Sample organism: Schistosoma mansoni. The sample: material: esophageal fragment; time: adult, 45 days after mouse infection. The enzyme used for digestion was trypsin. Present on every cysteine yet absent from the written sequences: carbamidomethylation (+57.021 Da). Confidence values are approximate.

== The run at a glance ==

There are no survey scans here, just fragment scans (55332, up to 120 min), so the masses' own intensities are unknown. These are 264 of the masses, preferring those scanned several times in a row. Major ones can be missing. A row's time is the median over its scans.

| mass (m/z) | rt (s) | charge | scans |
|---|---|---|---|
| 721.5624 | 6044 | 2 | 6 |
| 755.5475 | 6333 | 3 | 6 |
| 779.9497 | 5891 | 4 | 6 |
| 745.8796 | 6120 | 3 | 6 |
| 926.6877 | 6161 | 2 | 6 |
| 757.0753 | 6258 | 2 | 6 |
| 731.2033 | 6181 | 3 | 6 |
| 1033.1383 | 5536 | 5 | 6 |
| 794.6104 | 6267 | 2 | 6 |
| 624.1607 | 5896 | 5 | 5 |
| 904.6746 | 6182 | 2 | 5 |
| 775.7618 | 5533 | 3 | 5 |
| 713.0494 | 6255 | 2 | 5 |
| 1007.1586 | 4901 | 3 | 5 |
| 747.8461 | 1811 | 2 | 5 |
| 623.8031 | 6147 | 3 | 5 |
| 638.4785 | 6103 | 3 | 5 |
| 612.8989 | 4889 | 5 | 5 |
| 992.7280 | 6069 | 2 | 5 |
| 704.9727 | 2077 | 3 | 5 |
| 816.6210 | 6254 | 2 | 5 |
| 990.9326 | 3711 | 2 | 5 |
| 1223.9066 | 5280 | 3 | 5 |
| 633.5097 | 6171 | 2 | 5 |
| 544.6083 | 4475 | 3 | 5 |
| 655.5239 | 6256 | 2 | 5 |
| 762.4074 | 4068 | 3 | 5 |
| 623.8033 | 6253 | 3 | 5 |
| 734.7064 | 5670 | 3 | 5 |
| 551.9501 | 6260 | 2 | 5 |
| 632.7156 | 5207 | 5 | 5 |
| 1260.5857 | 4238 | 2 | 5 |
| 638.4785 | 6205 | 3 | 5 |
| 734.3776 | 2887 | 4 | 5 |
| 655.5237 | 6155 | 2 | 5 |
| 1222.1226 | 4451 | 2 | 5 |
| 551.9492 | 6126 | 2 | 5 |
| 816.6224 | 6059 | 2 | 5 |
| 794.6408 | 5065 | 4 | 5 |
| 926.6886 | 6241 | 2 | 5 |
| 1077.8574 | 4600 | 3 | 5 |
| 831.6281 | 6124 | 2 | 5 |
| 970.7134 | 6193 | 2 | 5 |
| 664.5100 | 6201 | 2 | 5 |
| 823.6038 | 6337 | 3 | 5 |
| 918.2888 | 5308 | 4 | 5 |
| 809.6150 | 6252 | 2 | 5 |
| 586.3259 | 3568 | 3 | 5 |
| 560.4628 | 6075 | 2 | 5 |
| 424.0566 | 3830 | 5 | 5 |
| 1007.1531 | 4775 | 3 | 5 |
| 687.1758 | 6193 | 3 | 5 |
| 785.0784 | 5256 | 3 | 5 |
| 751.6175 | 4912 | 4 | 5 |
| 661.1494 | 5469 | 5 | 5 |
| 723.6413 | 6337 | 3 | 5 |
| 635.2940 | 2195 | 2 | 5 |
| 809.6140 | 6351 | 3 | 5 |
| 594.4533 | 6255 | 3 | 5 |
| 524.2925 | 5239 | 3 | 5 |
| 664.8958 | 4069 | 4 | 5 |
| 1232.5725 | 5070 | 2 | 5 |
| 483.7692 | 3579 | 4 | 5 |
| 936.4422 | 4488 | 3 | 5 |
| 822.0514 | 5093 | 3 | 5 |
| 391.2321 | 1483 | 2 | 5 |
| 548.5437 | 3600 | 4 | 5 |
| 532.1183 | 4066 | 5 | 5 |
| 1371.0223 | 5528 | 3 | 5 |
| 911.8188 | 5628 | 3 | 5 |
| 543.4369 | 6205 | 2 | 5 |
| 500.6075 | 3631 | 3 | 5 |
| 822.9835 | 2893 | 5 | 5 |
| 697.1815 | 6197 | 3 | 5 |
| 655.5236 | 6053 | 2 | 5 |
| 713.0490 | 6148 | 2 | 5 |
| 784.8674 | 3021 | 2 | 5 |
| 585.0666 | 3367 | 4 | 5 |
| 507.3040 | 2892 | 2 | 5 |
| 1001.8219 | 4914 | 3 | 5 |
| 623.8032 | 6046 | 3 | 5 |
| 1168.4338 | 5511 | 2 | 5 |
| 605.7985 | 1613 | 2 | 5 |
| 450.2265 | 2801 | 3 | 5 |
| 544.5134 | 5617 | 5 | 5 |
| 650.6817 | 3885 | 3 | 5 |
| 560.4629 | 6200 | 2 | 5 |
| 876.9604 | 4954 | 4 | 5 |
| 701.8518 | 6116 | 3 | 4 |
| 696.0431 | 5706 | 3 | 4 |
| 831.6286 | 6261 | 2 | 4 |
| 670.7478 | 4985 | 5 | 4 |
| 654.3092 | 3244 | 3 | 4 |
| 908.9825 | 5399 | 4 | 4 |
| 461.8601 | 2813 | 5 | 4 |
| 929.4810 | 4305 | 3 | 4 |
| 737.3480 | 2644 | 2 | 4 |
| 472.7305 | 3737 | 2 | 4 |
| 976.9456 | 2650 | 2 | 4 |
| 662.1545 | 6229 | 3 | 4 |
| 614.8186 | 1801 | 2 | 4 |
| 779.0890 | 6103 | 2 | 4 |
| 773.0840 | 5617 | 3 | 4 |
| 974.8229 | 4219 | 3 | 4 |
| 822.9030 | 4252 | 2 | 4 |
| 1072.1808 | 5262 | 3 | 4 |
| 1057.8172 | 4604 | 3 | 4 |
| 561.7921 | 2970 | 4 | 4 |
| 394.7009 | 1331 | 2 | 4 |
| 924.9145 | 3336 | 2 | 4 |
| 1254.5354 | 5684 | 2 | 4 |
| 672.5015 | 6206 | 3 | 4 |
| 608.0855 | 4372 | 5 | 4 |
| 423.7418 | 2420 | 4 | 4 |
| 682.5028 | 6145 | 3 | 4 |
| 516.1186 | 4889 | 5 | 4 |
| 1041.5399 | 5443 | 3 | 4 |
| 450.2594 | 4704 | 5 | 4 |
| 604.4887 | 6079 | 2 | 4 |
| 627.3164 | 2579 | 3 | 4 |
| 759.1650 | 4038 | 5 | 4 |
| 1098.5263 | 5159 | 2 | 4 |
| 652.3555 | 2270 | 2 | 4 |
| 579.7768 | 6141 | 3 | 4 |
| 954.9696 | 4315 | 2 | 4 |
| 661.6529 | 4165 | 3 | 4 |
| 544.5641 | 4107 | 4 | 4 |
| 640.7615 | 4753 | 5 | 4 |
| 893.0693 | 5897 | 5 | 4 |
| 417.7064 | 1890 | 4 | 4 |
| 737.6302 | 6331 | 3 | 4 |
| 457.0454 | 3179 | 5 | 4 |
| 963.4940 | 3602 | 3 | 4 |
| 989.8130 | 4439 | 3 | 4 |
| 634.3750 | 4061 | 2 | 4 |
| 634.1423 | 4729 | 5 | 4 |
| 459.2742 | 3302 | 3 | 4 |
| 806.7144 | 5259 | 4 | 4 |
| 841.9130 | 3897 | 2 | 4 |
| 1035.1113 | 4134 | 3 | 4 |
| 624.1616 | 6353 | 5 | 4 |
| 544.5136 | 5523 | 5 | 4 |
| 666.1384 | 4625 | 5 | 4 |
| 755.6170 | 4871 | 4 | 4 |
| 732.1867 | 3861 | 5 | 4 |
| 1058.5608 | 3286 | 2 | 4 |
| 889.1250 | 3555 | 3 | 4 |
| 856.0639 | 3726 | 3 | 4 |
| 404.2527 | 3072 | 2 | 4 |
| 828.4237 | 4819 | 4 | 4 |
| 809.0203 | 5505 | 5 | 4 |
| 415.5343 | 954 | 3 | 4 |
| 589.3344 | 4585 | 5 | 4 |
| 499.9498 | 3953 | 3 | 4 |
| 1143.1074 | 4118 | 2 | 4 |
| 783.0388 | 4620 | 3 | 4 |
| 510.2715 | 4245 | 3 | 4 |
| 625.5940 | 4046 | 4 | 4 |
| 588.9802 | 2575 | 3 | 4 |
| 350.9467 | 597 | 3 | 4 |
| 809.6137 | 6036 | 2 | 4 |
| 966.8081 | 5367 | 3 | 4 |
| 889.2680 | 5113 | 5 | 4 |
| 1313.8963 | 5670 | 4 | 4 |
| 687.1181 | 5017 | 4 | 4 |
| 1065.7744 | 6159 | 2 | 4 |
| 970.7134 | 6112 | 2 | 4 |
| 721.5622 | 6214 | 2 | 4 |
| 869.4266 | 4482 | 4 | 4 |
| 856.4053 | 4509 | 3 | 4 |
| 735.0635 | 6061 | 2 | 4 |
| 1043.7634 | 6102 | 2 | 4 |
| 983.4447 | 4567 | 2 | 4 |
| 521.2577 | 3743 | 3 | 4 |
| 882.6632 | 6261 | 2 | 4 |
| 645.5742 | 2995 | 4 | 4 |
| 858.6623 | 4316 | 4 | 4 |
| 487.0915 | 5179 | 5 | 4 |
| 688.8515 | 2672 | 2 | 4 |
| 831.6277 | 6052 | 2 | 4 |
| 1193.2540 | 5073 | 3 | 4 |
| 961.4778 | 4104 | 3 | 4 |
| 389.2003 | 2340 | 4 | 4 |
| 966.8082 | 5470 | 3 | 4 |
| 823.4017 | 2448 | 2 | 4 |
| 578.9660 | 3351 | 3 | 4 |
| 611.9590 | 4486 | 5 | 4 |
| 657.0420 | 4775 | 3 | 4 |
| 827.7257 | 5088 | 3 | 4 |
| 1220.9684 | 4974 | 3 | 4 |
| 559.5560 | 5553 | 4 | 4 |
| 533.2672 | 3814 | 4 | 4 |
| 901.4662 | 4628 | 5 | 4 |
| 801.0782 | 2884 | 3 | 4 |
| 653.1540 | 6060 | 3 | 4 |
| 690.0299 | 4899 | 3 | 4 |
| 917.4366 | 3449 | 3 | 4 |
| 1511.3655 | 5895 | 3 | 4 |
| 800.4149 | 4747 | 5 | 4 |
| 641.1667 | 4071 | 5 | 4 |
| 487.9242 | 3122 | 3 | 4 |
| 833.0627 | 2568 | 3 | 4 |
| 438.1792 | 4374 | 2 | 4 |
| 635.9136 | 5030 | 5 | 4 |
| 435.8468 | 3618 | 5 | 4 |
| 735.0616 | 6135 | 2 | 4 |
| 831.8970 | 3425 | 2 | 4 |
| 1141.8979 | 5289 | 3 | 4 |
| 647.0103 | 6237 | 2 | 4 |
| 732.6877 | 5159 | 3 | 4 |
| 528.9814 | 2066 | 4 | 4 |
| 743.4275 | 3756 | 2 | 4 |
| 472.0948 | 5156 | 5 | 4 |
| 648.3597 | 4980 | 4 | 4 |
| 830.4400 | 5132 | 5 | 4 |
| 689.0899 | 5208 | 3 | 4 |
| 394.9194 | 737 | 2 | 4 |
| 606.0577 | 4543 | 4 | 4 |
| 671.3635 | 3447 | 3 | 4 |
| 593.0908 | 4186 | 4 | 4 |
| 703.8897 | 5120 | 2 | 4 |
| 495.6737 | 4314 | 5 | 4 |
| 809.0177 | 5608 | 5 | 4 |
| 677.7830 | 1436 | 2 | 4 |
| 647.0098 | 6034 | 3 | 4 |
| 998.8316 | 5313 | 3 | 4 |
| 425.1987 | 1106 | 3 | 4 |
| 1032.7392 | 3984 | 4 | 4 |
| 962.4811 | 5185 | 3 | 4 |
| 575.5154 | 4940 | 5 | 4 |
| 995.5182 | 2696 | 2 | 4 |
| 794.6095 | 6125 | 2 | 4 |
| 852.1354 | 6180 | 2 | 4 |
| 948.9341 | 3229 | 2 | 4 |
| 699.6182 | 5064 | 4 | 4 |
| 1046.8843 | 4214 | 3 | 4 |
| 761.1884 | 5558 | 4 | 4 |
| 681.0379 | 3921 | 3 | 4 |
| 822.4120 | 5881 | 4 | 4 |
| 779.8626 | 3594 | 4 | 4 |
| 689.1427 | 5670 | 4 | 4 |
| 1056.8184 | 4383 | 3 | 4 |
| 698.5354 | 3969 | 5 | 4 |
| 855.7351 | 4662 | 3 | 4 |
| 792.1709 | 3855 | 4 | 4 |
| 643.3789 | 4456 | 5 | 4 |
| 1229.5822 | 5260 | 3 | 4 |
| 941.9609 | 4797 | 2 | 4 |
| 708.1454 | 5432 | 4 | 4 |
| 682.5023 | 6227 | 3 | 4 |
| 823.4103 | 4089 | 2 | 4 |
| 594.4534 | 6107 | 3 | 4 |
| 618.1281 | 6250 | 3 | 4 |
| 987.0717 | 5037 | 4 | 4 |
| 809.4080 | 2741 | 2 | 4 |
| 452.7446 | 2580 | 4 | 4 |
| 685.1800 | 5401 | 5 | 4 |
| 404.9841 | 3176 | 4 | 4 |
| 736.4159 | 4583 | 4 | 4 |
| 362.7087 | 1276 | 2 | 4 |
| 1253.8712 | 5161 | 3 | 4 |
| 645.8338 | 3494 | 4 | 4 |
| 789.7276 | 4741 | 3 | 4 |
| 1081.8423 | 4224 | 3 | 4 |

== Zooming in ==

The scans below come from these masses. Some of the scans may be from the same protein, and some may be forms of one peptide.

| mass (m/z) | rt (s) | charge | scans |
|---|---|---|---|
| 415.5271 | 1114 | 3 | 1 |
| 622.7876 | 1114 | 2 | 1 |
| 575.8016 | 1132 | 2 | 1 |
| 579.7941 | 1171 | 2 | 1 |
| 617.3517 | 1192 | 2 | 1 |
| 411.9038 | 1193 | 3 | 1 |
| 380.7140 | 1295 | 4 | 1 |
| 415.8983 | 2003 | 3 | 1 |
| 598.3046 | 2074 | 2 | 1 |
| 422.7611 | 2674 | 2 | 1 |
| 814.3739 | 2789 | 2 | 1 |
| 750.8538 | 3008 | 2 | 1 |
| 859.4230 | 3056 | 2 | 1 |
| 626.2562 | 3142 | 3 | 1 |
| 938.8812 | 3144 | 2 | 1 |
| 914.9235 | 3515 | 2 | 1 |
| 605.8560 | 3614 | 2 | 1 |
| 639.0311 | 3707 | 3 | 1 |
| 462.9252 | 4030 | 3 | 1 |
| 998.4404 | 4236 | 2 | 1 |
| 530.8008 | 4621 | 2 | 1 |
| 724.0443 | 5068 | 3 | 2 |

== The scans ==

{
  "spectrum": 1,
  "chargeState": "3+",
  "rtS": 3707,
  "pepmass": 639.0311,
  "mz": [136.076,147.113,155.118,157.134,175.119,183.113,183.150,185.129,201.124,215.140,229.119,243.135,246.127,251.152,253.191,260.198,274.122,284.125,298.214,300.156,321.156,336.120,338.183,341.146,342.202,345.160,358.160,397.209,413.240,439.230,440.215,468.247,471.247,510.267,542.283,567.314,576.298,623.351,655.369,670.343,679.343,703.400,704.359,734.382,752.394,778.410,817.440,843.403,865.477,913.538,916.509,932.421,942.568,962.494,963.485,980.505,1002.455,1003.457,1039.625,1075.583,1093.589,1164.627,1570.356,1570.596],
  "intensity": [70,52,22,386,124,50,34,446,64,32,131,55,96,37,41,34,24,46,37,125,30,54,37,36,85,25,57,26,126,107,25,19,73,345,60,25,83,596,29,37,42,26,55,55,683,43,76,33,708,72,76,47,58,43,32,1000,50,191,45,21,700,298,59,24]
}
Annotation:
* 175.12 = y(1)
* 215.14 = b(2)
* 413.24 = b(4)
* 655.37 = b(6)
Proposed peptides:
1. TLPTLEAVQNLASFVRR	0.40
Protein: Interleukin enhancer binding factor, putative (A0A3Q0KND6), if the peptide is right

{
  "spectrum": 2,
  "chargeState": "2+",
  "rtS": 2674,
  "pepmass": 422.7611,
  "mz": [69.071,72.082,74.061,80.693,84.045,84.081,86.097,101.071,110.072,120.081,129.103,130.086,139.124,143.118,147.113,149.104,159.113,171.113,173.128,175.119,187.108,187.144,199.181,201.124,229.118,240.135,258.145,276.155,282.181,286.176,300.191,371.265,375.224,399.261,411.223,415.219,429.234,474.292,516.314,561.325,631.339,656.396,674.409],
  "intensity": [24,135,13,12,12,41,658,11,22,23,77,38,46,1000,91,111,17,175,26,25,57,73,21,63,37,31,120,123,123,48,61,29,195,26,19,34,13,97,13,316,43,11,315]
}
Annotation:
* 147.11 = y(1)
* 276.16 = y(2)
* 375.22 = y(3)
* 474.29 = y(4)
* 561.33 = y(5)
* 674.41 = y(6)
* 171.11 = b(2)
* 129.10 = y(1)-18
* 130.09 = y(1)-17
* 258.15 = y(2)-18
* 656.40 = y(6)-18
* 143.12 = a(2)
* 159.11 = int. SV-28
* 173.13 = int. LS-28
* 187.11 = int. SV
* 201.12 = int. LS
* 229.12 = int. VE
* 282.18 = int. LSV-18
* 286.18 = int. SVV
* 300.19 = int. LSV
* 399.26 = int. LSVV
* 415.22 = int. SVVE
* 72.08 = imm(V)
* 84.05 = imm(E-18)
* 84.08 = imm(K-17)
* 86.10 = imm(L/I)
Proposed peptides:
1. GILSVVEK	0.99
Protein: Putative platelet-activating factor acetylhydrolase ib (A0A3Q0KHP9)

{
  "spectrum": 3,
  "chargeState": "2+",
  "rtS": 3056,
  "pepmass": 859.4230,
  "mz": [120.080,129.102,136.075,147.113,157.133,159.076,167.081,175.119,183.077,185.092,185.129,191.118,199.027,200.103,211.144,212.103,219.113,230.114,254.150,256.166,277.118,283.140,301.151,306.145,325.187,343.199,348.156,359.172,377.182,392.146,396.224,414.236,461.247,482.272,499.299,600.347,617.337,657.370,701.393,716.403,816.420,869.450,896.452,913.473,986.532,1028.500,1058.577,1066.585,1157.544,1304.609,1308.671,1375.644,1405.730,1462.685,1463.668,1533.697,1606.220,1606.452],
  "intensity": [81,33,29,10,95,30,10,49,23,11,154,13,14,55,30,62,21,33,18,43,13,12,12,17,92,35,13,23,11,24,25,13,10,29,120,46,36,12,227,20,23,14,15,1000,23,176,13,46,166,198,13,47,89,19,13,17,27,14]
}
Annotation:
* 175.12 = y(1)
* 499.30 = y(4)
* 600.35 = y(5)
* 701.39 = y(6)
* 816.42 = y(7)
* 913.47 = y(8)
* 1028.50 = y(9)
* 1157.54 = y(10)
* 1304.61 = y(11)
* 1375.64 = y(12)
* 1462.69 = y(13)
* 185.13 = b(2)
* 256.17 = b(3)
* 343.20 = b(4)
* 414.24 = b(5)
* 482.27 = y(4)-17
* 896.45 = y(8)-17
* 325.19 = b(4)-18
* 396.22 = b(5)-18
* 157.13 = a(2)
* 159.08 = int. AS
* 191.12 = int. AF-28
* 212.10 = int. PN
* 219.11 = int. AF
* 230.11 = int. ASA
* 277.12 = int. FE
* 306.15 = int. SAF
* 348.16 = int. AFE
* 377.18 = int. ASAF
* 392.15 = int. FED
* 120.08 = imm(F)
Proposed peptides:
1. ALASAFEDPDTTPNLR	0.99
Protein: Putative ran gtpase-activating protein (G4VD08)

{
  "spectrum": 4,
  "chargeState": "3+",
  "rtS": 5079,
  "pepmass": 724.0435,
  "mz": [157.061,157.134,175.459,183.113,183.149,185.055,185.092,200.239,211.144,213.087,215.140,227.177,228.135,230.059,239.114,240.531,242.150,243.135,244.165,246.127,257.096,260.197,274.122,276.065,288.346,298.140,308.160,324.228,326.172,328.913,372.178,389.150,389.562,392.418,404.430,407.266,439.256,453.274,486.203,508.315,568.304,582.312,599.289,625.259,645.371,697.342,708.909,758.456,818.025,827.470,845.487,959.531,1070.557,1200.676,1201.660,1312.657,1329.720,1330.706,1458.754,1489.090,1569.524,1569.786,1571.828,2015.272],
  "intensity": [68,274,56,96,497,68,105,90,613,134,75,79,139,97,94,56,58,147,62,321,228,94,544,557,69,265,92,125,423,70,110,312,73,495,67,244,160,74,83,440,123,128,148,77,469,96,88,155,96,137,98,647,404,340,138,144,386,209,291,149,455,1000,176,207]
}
Annotation:
* 260.20 = y(2)
* 407.27 = y(3)
* 508.32 = y(4)
* 645.37 = y(5)
* 758.46 = y(6)
* 845.49 = y(7)
* 959.53 = y(8)
* 1200.68 = y(10)
* 1329.72 = y(11)
* 1458.75 = y(12)
* 1571.83 = y(13)
* 274.12 = b(2)
* 389.15 = b(3)
* 486.20 = b(4)
* 599.29 = b(5)
* 827.47 = y(7)-18
* 1070.56 = y(9)-17
* 246.13 = a(2)
* 324.23 = int. PLL
* 326.17 = int. DPL
* 372.18 = int. LEE
* 439.26 = int. DPLL
* 453.27 = int. PLLE
* 582.31 = int. PLLEE
Proposed peptides:
1. LCDPLLEELQNSLHTFLK	0.99
Protein: Putative platelet-activating factor acetylhydrolase ib (A0A3Q0KHP9)

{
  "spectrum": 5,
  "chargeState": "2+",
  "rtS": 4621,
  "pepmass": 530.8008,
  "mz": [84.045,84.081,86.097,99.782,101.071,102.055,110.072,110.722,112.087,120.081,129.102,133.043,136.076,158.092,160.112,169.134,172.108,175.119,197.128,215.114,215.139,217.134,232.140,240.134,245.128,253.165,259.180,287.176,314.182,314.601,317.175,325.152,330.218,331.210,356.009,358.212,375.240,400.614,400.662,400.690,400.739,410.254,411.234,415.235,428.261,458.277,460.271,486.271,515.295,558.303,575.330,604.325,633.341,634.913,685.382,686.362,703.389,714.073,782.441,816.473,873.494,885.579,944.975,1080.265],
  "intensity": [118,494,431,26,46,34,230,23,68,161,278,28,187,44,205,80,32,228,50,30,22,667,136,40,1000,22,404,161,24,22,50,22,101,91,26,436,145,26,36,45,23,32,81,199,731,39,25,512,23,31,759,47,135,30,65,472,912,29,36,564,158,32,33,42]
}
Annotation: -
Proposed peptides: no peptide assigned

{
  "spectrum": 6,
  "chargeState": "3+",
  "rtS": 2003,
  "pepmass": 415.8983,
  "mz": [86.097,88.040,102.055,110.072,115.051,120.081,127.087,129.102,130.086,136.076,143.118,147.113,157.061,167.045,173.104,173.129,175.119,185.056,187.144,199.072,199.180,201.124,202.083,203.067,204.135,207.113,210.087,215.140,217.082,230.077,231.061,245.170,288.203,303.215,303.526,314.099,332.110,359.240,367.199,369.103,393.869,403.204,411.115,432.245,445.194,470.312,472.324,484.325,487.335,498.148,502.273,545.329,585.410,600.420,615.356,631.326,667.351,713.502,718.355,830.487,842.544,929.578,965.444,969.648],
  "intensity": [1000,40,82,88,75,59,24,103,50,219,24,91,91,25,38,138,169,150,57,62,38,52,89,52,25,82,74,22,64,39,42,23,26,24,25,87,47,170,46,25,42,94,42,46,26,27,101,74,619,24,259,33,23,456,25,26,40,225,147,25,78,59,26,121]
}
Annotation:
* 147.11 = y(1)
* 303.22 = y(2)
* 487.34 = y(4)
* 600.42 = y(5)
* 713.50 = y(6)
* 842.54 = y(7)
* 929.58 = y(8)
* 202.08 = b(2)
* 129.10 = y(1)-18
* 130.09 = y(1)-17
* 470.31 = y(4)-17
* 185.06 = b(2)-17
* 199.07 = int. SE-18
* 203.07 = int. DS
* 217.08 = int. SE
* 230.08 = int. ND
* 314.10 = int. DSE-18
* 332.11 = int. DSE
* 445.19 = int. DSEL
* 86.10 = imm(L/I)
* 88.04 = imm(D)
* 102.06 = imm(E)
Proposed peptides:
1. SNDSELIALRK	0.99
Protein: Putative transforming acidic coiled-coil containing protein 1/2 (A0A3Q0KF23)

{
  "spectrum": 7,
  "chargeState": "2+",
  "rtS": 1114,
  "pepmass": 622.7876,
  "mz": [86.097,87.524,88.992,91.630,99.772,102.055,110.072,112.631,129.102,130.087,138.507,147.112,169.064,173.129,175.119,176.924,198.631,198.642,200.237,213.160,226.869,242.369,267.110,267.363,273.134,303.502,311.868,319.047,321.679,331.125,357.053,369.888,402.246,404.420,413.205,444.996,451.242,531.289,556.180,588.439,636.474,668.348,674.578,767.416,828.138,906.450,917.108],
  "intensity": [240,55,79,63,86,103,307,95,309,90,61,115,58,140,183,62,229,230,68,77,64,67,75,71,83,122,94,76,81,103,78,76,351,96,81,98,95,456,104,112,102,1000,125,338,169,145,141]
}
Annotation:
* 175.12 = y(1)
* 402.25 = y(3)
* 531.29 = y(4)
* 668.35 = y(5)
* 767.42 = y(6)
* 331.13 = b(3)
* 102.06 = a(1)
* 267.11 = int. HE
* 86.10 = imm(L/I)
* 110.07 = imm(H)
Proposed peptides:
1. ENSM[Oxidation]VHELNR	0.99
Protein: Putative preprotein translocase secy subunit (Sec61) (G4VHS1)

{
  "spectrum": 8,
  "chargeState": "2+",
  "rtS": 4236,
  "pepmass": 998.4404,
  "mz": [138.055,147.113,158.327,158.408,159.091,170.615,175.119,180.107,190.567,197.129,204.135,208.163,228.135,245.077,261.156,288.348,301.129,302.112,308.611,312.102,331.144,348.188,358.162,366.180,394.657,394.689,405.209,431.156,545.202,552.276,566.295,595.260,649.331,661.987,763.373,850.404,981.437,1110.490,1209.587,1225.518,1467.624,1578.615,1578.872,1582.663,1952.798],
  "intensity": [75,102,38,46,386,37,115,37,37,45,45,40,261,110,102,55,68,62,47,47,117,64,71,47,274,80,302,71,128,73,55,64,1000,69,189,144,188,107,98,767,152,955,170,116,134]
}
Annotation:
* 147.11 = y(1)
* 204.14 = y(2)
* 261.16 = y(3)
* 348.19 = y(4)
* 405.21 = y(5)
* 552.28 = y(6)
* 649.33 = y(7)
* 763.37 = y(8)
* 850.40 = y(9)
* 981.44 = y(10)
* 1110.49 = y(11)
* 1225.52 = y(12)
* 1582.66 = y(15)
* 228.14 = b(2)
* 245.08 = int. DE
* 301.13 = int. NW
* 302.11 = int. WD
* 358.16 = int. DEI
* 431.16 = int. WDE
* 545.20 = int. NWDE
* 159.09 = imm(W)
Proposed peptides:
1. INWDEIDEMSNPFGSGGK	0.99
Protein: Putative transforming acidic coiled-coil containing protein 1/2 (A0A3Q0KF23)

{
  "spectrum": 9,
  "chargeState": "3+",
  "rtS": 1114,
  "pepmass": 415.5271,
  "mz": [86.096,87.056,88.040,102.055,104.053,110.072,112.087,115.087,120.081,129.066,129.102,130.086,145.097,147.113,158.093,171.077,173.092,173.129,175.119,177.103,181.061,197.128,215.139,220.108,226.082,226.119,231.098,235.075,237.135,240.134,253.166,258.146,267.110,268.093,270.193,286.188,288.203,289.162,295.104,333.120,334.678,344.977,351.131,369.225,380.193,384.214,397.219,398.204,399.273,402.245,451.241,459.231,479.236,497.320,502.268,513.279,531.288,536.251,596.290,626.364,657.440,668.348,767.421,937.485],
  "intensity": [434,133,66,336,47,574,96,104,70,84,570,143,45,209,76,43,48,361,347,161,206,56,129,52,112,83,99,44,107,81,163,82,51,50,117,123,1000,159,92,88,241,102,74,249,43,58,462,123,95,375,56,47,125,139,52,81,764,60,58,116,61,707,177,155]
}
Same neutral mass as scan 7, in a different charge state and at about the same time. Recurring here: scan 7's y(1), y(3), y(4), y(5) and y(6).
Annotation:
* 175.12 = y(1)
* 289.16 = y(2)
* 402.25 = y(3)
* 531.29 = y(4)
* 668.35 = y(5)
* 334.68 = y(5)^2+
* 767.42 = y(6)
* 384.21 = y(6)^2+
* 158.09 = y(1)-17
* 513.28 = y(4)-18
* 937.49 = y(8)-64
* 226.08 = b(2)-18
* 102.06 = a(1)
* 380.19 = int. HEL
* 86.10 = imm(L/I)
* 87.06 = imm(N)
* 104.05 = imm(M)
* 110.07 = imm(H)
* 112.09 = imm(R-17)
Proposed peptides:
1. ENSM[Oxidation]VHELNR	0.99
Protein: Putative preprotein translocase secy subunit (Sec61) (G4VHS1)

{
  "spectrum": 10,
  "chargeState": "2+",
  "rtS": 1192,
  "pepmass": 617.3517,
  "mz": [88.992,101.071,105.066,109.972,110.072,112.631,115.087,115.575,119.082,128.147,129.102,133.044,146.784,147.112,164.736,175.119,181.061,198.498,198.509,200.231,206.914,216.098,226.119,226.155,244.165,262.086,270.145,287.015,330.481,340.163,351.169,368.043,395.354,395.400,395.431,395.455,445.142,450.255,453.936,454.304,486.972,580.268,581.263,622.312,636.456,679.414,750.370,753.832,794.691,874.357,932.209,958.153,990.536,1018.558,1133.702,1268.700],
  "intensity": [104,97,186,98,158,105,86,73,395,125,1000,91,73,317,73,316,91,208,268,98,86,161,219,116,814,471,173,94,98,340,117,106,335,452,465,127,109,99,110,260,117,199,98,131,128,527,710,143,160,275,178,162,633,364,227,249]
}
Annotation:
* 147.11 = y(1)
* 244.17 = y(2)
* 454.30 = y(4)
* 679.41 = y(6)
* 1018.56 = y(9)
* 990.54 = b(9)
* 129.10 = y(1)-18
* 226.16 = y(2)-18
* 340.16 = int. PQN
* 101.07 = imm(Q)
Proposed peptides:
1. KSPQNPQPLPK	0.99
Protein: Putative transforming acidic coiled-coil containing protein 1/2 (A0A3Q0KF23)

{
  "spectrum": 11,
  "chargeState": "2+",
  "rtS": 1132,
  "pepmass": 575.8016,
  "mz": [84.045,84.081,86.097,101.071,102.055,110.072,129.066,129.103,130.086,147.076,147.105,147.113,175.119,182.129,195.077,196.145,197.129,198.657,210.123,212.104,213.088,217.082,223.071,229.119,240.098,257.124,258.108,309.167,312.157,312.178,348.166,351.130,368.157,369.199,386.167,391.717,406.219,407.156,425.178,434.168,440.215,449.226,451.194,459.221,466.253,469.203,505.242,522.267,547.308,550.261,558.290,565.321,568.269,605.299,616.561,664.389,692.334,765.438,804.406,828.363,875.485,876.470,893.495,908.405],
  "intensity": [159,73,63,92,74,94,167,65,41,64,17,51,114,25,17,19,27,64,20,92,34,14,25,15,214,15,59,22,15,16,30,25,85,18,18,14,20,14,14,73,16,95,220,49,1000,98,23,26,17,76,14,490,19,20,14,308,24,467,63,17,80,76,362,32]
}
Annotation:
* 175.12 = y(1)
* 312.18 = y(2)
* 369.20 = y(3)
* 466.25 = y(4)
* 565.32 = y(5)
* 664.39 = y(6)
* 765.44 = y(7)
* 893.50 = y(8)
* 258.11 = b(2)
* 386.17 = b(3)
* 449.23 = y(4)-17
* 875.49 = y(8)-18
* 876.47 = y(8)-17
* 240.10 = b(2)-18
* 368.16 = b(3)-18
* 469.20 = b(4)-18
* 568.27 = b(5)-18
* 102.06 = a(1)
* 197.13 = int. VP
* 257.12 = int. QQ
* 84.05 = imm(E-18)
* 101.07 = imm(Q)
* 110.07 = imm(H)
Proposed peptides:
1. EQQTVVPGHR	0.99
Protein: Putative preprotein translocase secy subunit (Sec61) (G4VHS1)

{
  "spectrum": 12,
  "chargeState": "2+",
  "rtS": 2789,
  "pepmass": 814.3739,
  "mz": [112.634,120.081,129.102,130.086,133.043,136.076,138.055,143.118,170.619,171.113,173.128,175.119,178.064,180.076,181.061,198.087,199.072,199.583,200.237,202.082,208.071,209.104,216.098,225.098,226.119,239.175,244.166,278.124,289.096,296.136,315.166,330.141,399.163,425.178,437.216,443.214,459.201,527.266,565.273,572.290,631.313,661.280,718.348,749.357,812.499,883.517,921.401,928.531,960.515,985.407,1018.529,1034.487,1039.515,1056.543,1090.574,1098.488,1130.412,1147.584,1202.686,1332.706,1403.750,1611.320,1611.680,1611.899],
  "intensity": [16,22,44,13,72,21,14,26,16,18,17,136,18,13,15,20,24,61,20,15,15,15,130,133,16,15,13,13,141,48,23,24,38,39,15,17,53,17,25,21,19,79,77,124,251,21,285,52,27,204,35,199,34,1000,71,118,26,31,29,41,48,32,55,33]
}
Annotation:
* 175.12 = y(1)
* 437.22 = y(3)
* 565.27 = y(5)
* 985.41 = y(9)
* 1098.49 = y(10)
* 216.10 = b(2)
* 330.14 = b(3)
* 749.36 = y(7)-64
* 921.40 = y(9)-64
* 1034.49 = y(10)-64
* 198.09 = b(2)-18
* 199.07 = b(2)-17
* 399.16 = b(4)-18
* 120.08 = imm(F)
Proposed peptides:
1. SQNSLLGDM[Oxidation]TGAFDR	0.99
Protein: Golgi snare bet1-related (A0A3Q0KLS4)

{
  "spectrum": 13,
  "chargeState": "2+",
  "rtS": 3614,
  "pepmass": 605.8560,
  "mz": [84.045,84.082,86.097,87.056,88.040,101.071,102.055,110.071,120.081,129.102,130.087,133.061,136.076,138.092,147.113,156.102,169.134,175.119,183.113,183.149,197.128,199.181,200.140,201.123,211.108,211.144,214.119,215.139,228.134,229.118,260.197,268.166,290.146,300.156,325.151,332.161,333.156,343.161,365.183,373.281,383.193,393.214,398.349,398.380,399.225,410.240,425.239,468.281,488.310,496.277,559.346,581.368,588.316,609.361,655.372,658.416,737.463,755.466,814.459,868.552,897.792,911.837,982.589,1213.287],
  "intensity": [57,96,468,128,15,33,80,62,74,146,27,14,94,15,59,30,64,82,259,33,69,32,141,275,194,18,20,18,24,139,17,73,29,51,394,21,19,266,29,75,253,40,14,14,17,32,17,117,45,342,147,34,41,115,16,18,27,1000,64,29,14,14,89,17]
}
Annotation:
* 147.11 = y(1)
* 260.20 = y(2)
* 373.28 = y(3)
* 488.31 = y(4)
* 559.35 = y(5)
* 658.42 = y(6)
* 755.47 = y(7)
* 868.55 = y(8)
* 982.59 = y(9)
* 229.12 = b(2)
* 343.16 = b(3)
* 129.10 = y(1)-18
* 130.09 = y(1)-17
* 737.46 = y(7)-18
* 211.11 = b(2)-18
* 325.15 = b(3)-18
* 102.06 = a(1)
* 201.12 = a(2)
* 169.13 = int. PV-28
* 183.15 = int. IP-28
* 197.13 = int. PV
* 200.14 = int. NI-28
* 211.14 = int. IP
* 214.12 = int. VN
* 228.13 = int. NI
* 268.17 = int. PVA
* 300.16 = int. ADL
* 383.19 = int. PVAD
* 399.23 = int. VADL
* 496.28 = int. PVADL
* 609.36 = int. PVADLI
* 84.05 = imm(E-18)
* 84.08 = imm(K-17)
* 86.10 = imm(L/I)
* 87.06 = imm(N)
* 88.04 = imm(D)
Proposed peptides:
1. EVNIPVADLIK	0.99
Protein: Putative transforming acidic coiled-coil containing protein 1/2 (A0A3Q0KF23)

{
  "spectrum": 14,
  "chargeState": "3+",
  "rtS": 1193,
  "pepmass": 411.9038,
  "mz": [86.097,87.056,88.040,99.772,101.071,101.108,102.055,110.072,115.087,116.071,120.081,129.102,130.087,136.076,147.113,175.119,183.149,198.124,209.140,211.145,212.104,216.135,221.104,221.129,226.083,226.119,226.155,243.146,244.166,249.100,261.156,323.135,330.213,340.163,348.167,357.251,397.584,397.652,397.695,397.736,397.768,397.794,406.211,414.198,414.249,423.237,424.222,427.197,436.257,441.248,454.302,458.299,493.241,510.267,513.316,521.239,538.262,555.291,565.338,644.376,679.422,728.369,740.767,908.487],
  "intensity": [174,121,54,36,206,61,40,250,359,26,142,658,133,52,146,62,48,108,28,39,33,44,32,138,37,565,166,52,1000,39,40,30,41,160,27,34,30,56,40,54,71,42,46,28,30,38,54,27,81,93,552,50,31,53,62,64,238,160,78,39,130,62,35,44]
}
Same neutral mass as scan 10, in a different charge state and at about the same time. The peaks in common include scan 10's y(1), y(2), y(4) and y(6).
Annotation:
* 147.11 = y(1)
* 244.17 = y(2)
* 357.25 = y(3)
* 454.30 = y(4)
* 679.42 = y(6)
* 216.14 = b(2)
* 441.25 = b(4)
* 221.13 = b(4)^2+
* 555.29 = b(5)
* 129.10 = y(1)-18
* 130.09 = y(1)-17
* 226.16 = y(2)-18
* 565.34 = y(5)-17
* 198.12 = b(2)-18
* 423.24 = b(4)-18
* 424.22 = b(4)-17
* 538.26 = b(5)-17
* 101.11 = a(1)
* 183.15 = int. PL-28
* 211.15 = int. PL
* 212.10 = int. NP
* 226.12 = int. PQ
* 340.16 = int. PQN
* 427.20 = int. SPQN
* 436.26 = int. PQPL
* 86.10 = imm(L/I)
* 87.06 = imm(N)
* 101.07 = imm(Q)
Proposed peptides:
1. KSPQNPQPLPK	0.99
Protein: Putative transforming acidic coiled-coil containing protein 1/2 (A0A3Q0KF23)

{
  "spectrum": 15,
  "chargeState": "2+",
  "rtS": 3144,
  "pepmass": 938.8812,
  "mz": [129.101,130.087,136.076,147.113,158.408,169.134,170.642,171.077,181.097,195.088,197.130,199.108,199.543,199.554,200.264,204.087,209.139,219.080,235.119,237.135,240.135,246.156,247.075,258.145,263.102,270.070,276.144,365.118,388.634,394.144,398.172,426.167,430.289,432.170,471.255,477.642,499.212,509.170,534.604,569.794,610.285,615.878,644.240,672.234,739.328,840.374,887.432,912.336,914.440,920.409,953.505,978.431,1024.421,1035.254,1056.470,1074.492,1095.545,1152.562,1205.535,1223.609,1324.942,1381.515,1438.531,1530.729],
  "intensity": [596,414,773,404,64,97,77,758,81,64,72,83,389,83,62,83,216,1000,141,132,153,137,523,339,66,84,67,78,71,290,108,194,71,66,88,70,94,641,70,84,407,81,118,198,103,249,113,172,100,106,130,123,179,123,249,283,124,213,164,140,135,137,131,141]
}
Annotation:
* 147.11 = y(1)
* 610.29 = y(5)
* 739.33 = y(6)
* 840.37 = y(7)
* 1074.49 = y(9)
* 1205.54 = y(10)
* 247.08 = b(2)
* 394.14 = b(3)
* 509.17 = b(4)
* 672.23 = b(5)
* 1381.52 = b(11)
* 1438.53 = b(12)
* 129.10 = y(1)-18
* 130.09 = y(1)-17
* 258.15 = y(2)-18
* 920.41 = y(8)-17
* 1056.47 = y(9)-18
* 219.08 = a(2)
* 644.24 = a(5)
* 181.10 = int. PT-18
* 199.11 = int. PT
* 235.12 = int. HP
* 263.10 = int. FD
* 426.17 = int. FDY
* 432.17 = int. YMH
* 499.21 = int. PTENG
* 136.08 = imm(Y)
Proposed peptides:
1. DMFDYMHPTENGYEK	0.99
Protein: Putative platelet-activating factor acetylhydrolase ib (A0A3Q0KHP9)

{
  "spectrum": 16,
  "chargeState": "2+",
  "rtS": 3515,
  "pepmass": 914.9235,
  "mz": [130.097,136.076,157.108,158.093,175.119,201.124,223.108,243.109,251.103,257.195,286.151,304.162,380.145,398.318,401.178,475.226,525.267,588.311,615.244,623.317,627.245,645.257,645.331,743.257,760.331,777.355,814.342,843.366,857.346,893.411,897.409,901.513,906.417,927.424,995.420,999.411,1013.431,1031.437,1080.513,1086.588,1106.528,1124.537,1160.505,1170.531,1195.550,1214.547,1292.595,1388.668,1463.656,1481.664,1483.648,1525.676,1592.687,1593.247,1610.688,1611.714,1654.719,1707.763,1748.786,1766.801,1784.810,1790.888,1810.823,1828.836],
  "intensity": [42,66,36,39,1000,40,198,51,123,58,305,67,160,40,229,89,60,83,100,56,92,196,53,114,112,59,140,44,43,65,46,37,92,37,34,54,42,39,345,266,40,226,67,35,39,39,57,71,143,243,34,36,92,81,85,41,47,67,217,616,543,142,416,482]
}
Annotation: -
Proposed peptides: none found

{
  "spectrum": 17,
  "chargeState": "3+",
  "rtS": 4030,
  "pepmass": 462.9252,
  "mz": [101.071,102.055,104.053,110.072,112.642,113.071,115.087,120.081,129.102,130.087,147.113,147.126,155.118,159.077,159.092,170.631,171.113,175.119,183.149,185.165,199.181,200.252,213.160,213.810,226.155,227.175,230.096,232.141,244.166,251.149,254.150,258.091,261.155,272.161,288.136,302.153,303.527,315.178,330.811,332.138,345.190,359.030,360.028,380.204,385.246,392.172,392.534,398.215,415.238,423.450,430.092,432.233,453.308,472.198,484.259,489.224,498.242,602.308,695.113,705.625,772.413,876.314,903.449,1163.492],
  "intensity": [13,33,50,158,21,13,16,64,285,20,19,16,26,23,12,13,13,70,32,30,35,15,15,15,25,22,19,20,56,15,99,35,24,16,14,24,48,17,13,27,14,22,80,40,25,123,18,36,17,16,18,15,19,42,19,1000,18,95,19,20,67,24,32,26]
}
Annotation:
* 175.12 = y(1)
* 232.14 = y(2)
* 392.17 = y(3)
* 489.22 = y(4)
* 602.31 = y(5)
* 772.41 = y(7)
* 903.45 = y(8)
* 159.08 = b(2)
* 272.16 = b(3)
* 385.25 = b(4)
* 472.20 = y(4)-17
* 254.15 = b(3)-18
* 244.17 = a(3)
* 171.11 = int. GL
* 185.17 = int. IV-28
* 199.18 = int. LI-28
* 213.16 = int. IV
* 227.18 = int. LI
* 230.10 = int. PC-28
* 258.09 = int. PC
* 288.14 = int. VMG
* 302.15 = int. MGL
* 415.24 = int. MGLL
* 484.26 = int. LLPC
* 104.05 = imm(M)
Proposed peptides:
1. ASLIVMGLLPCGR	0.99
Protein: Putative platelet-activating factor acetylhydrolase ib (A0A3Q0KHP9)

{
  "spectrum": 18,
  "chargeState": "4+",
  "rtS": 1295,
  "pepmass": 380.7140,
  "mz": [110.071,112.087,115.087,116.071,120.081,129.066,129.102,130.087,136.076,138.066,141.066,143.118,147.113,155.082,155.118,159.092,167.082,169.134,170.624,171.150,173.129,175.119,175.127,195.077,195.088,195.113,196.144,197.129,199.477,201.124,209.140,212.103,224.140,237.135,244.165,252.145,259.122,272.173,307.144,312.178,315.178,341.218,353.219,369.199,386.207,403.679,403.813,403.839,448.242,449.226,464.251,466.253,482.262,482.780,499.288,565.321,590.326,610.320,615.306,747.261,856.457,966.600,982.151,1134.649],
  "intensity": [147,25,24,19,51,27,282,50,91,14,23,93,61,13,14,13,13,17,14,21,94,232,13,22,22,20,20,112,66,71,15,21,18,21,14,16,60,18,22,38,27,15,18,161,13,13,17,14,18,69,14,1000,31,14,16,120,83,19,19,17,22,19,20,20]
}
Compared with scan 11, this peptide measures about 369.24 Da heavier. Shared peaks include that scan's y(1), y(2), y(3), y(4) and y(5).
Annotation:
* 175.12 = y(1)
* 312.18 = y(2)
* 369.20 = y(3)
* 466.25 = y(4)
* 565.32 = y(5)
* 499.29 = b(4)
* 856.46 = b(7)
* 448.24 = y(4)-18
* 449.23 = y(4)-17
* 224.14 = b(2)-18
* 353.22 = b(3)-17
* 482.26 = b(4)-17
* 610.32 = b(5)-17
* 155.08 = int. PG
* 169.13 = int. VP-28
* 173.13 = int. TV-28
* 195.09 = int. GH
* 197.13 = int. VP
* 201.12 = int. TV
* 386.21 = int. KEQ
* 110.07 = imm(H)
* 112.09 = imm(R-17)
Proposed peptides:
1. QLKEQQTVVPGHR	0.99
Protein: Putative preprotein translocase secy subunit (Sec61) (G4VHS1)

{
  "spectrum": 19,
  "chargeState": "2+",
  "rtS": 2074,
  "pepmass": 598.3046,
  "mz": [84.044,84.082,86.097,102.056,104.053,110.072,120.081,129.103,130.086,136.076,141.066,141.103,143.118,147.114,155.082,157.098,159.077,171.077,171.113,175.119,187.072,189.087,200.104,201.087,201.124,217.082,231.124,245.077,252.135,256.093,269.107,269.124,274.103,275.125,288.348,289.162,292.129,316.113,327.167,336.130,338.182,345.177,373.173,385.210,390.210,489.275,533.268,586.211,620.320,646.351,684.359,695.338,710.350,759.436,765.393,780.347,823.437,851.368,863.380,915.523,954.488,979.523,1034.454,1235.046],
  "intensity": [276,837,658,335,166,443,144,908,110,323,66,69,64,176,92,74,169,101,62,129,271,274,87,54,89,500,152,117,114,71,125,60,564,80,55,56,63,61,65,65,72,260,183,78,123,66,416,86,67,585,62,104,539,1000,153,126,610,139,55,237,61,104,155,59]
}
Annotation:
* 175.12 = y(1)
* 710.35 = y(6)
* 823.44 = y(7)
* 979.52 = y(9)
* 217.08 = b(2)
* 274.10 = b(3)
* 373.17 = b(4)
* 533.27 = y(5)-64
* 646.35 = y(6)-64
* 759.44 = y(7)-64
* 915.52 = y(9)-64
* 256.09 = b(3)-18
* 189.09 = a(2)
* 345.18 = a(4)
* 84.04 = imm(E-18)
* 86.10 = imm(L/I)
* 102.06 = imm(E)
* 104.05 = imm(M)
Proposed peptides:
1. SEGVLLSTM[Oxidation]SR	0.99
Protein: Golgi snare bet1-related (A0A3Q0KLS4)

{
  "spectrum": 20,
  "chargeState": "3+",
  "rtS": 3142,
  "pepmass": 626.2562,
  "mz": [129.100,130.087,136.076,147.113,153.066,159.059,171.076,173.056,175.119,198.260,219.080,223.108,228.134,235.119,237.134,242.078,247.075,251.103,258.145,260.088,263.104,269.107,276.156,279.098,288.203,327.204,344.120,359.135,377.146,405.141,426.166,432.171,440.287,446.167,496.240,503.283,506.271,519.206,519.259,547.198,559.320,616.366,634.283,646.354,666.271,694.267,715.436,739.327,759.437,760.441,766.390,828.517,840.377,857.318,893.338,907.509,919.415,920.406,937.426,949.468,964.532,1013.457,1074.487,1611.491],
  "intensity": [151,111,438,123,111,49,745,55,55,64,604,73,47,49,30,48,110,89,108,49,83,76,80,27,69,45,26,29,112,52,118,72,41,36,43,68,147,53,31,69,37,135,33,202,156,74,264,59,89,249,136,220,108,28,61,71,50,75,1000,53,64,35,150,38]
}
Same neutral mass as scan 15, in a different charge state and at about the same time. Recurring here: scan 15's b(2), y(1), y(6), y(7) and y(9).
Annotation:
* 147.11 = y(1)
* 276.16 = y(2)
* 496.24 = y(4)
* 739.33 = y(6)
* 840.38 = y(7)
* 937.43 = y(8)
* 1074.49 = y(9)
* 247.08 = b(2)
* 130.09 = y(1)-17
* 258.15 = y(2)-18
* 919.42 = y(8)-18
* 920.41 = y(8)-17
* 857.32 = b(14)-17^2+
* 219.08 = a(2)
* 235.12 = int. HP
* 251.10 = int. DY-28
* 263.10 = int. FD
* 269.11 = int. MH
* 279.10 = int. DY
* 426.17 = int. FDY
* 432.17 = int. YMH
* 547.20 = int. DYMH
* 136.08 = imm(Y)
Proposed peptides:
1. DMFDYMHPTENGYEK	0.99
Protein: Putative platelet-activating factor acetylhydrolase ib (A0A3Q0KHP9)
Probably co-isolated: DGNGFISAAELR (2+, m/z 625.31): b(2) 173.06, y(1) 175.12, y(2) 288.20, b(4) 344.12, y(5) 559.32, y(6) 646.35, y(7) 759.44

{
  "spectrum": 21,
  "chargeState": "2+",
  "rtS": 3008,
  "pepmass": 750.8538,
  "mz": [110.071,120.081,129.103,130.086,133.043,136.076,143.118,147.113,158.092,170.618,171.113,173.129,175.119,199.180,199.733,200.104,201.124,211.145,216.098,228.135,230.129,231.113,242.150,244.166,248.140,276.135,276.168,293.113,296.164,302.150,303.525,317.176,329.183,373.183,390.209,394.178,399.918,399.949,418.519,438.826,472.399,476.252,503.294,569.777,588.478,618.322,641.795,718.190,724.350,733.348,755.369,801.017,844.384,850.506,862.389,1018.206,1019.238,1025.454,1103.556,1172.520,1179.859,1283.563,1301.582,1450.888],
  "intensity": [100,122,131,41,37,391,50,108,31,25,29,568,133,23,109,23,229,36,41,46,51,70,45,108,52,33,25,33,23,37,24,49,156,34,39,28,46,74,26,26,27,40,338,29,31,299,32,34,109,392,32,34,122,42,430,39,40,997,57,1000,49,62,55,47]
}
Annotation:
* 175.12 = y(1)
* 276.17 = y(2)
* 390.21 = y(3)
* 503.29 = y(4)
* 618.32 = y(5)
* 733.35 = y(6)
* 862.39 = y(7)
* 1025.45 = y(8)
* 1172.52 = y(9)
* 201.12 = b(2)
* 329.18 = b(3)
* 476.25 = b(4)
* 158.09 = y(1)-17
* 373.18 = y(3)-17
* 844.38 = y(7)-18
* 1283.56 = y(10)-17
* 641.80 = y(10)-18^2+
* 173.13 = a(2)
* 216.10 = int. NT
* 228.14 = int. LN
* 242.15 = int. LQ
* 248.14 = int. QF-28
* 276.14 = int. QF
* 293.11 = int. YE
* 120.08 = imm(F)
* 136.08 = imm(Y)
Proposed peptides:
1. SLQFYEDDLNTR	0.99
Protein: C2H2-type domain-containing protein (A0A5K4FBN3)

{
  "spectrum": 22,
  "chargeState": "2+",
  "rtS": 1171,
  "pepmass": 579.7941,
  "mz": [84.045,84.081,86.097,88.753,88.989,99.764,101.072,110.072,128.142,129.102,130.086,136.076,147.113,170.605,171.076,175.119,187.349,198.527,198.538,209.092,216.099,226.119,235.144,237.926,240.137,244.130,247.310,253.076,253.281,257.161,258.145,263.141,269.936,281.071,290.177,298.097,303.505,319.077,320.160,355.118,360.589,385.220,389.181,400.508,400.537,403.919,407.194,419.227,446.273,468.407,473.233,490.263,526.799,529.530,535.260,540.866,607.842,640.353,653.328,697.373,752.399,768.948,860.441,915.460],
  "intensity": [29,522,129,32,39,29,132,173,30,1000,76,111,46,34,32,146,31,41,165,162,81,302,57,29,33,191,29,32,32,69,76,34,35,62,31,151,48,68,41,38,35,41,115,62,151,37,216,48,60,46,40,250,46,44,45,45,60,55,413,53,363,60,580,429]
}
Annotation:
* 147.11 = y(1)
* 490.26 = y(4)
* 653.33 = y(5)
* 752.40 = y(6)
* 915.46 = y(7)
* 244.13 = b(2)
* 407.19 = b(3)
* 129.10 = y(1)-18
* 130.09 = y(1)-17
* 257.16 = y(2)-18
* 258.15 = y(2)-17
* 385.22 = y(3)-18
* 473.23 = y(4)-17
* 226.12 = b(2)-18
* 389.18 = b(3)-18
* 84.05 = imm(Q-17)
* 84.08 = imm(K-17)
* 101.07 = imm(Q)
* 136.08 = imm(Y)
Proposed peptides:
1. DKYVYSQQK	0.99
Protein: Golgi snare bet1-related (A0A3Q0KLS4)

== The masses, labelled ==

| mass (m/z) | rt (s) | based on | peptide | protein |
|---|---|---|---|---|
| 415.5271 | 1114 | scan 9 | ENSM[Oxidation]VHELNR | Putative preprotein translocase secy subunit (Sec61) (G4VHS1) |
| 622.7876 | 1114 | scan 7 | ENSM[Oxidation]VHELNR | Putative preprotein translocase secy subunit (Sec61) (G4VHS1) |
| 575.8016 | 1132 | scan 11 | EQQTVVPGHR | Putative preprotein translocase secy subunit (Sec61) (G4VHS1) |
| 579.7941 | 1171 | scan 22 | DKYVYSQQK | Golgi snare bet1-related (A0A3Q0KLS4) |
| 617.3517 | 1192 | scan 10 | KSPQNPQPLPK | Putative transforming acidic coiled-coil containing protein 1/2 (A0A3Q0KF23) |
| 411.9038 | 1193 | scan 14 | KSPQNPQPLPK | Putative transforming acidic coiled-coil containing protein 1/2 (A0A3Q0KF23) |
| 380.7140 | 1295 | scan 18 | QLKEQQTVVPGHR | Putative preprotein translocase secy subunit (Sec61) (G4VHS1) |
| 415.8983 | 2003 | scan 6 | SNDSELIALRK | Putative transforming acidic coiled-coil containing protein 1/2 (A0A3Q0KF23) |
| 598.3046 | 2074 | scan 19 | SEGVLLSTM[Oxidation]SR | Golgi snare bet1-related (A0A3Q0KLS4) |
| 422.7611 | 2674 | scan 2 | GILSVVEK | Putative platelet-activating factor acetylhydrolase ib (A0A3Q0KHP9) |
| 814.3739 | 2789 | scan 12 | SQNSLLGDM[Oxidation]TGAFDR | Golgi snare bet1-related (A0A3Q0KLS4) |
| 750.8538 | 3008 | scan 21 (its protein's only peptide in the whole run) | SLQFYEDDLNTR | C2H2-type domain-containing protein (A0A5K4FBN3) (rests on one peptide) |
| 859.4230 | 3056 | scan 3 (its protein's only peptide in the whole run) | ALASAFEDPDTTPNLR | Putative ran gtpase-activating protein (G4VD08) (rests on one peptide) |
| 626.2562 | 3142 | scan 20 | DMFDYMHPTENGYEK | Putative platelet-activating factor acetylhydrolase ib (A0A3Q0KHP9) |
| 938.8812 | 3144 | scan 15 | DMFDYMHPTENGYEK | Putative platelet-activating factor acetylhydrolase ib (A0A3Q0KHP9) |
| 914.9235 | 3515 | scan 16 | unlabelled | - |
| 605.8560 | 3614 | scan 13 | EVNIPVADLIK | Putative transforming acidic coiled-coil containing protein 1/2 (A0A3Q0KF23) |
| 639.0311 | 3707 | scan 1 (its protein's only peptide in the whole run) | TLPTLEAVQNLASFVRR (only a guess) | Interleukin enhancer binding factor, putative (A0A3Q0KND6), if the peptide is right (rests on one peptide) |
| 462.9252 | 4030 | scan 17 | ASLIVMGLLPCGR | Putative platelet-activating factor acetylhydrolase ib (A0A3Q0KHP9) |
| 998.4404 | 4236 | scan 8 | INWDEIDEMSNPFGSGGK | Putative transforming acidic coiled-coil containing protein 1/2 (A0A3Q0KF23) |
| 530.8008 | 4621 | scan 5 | unlabelled | - |
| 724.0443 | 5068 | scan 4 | LCDPLLEELQNSLHTFLK | Putative platelet-activating factor acetylhydrolase ib (A0A3Q0KHP9) |

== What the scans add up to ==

- Scans 2, 4, 15, 17 and 20: 4 peptides of Putative platelet-activating factor acetylhydrolase ib (A0A3Q0KHP9). These scans cover residues 111-118, 126-138 and 185-217 of its 228 residues.
- Scans 6, 8, 10, 13 and 14: 4 peptides of Putative transforming acidic coiled-coil containing protein 1/2 (A0A3Q0KF23). These scans cover residues 14-31, 74-84, 251-261 and 297-307 of its 440 residues.
- Scans 7, 9, 11 and 18: 3 peptides of Putative preprotein translocase secy subunit (Sec61) (G4VHS1). These scans cover residues 391-413 of its 475 residues.
- Scans 12, 19 and 22: 3 peptides of Golgi snare bet1-related (A0A3Q0KLS4). These scans cover residues 13-21 and 74-99 of its 134 residues.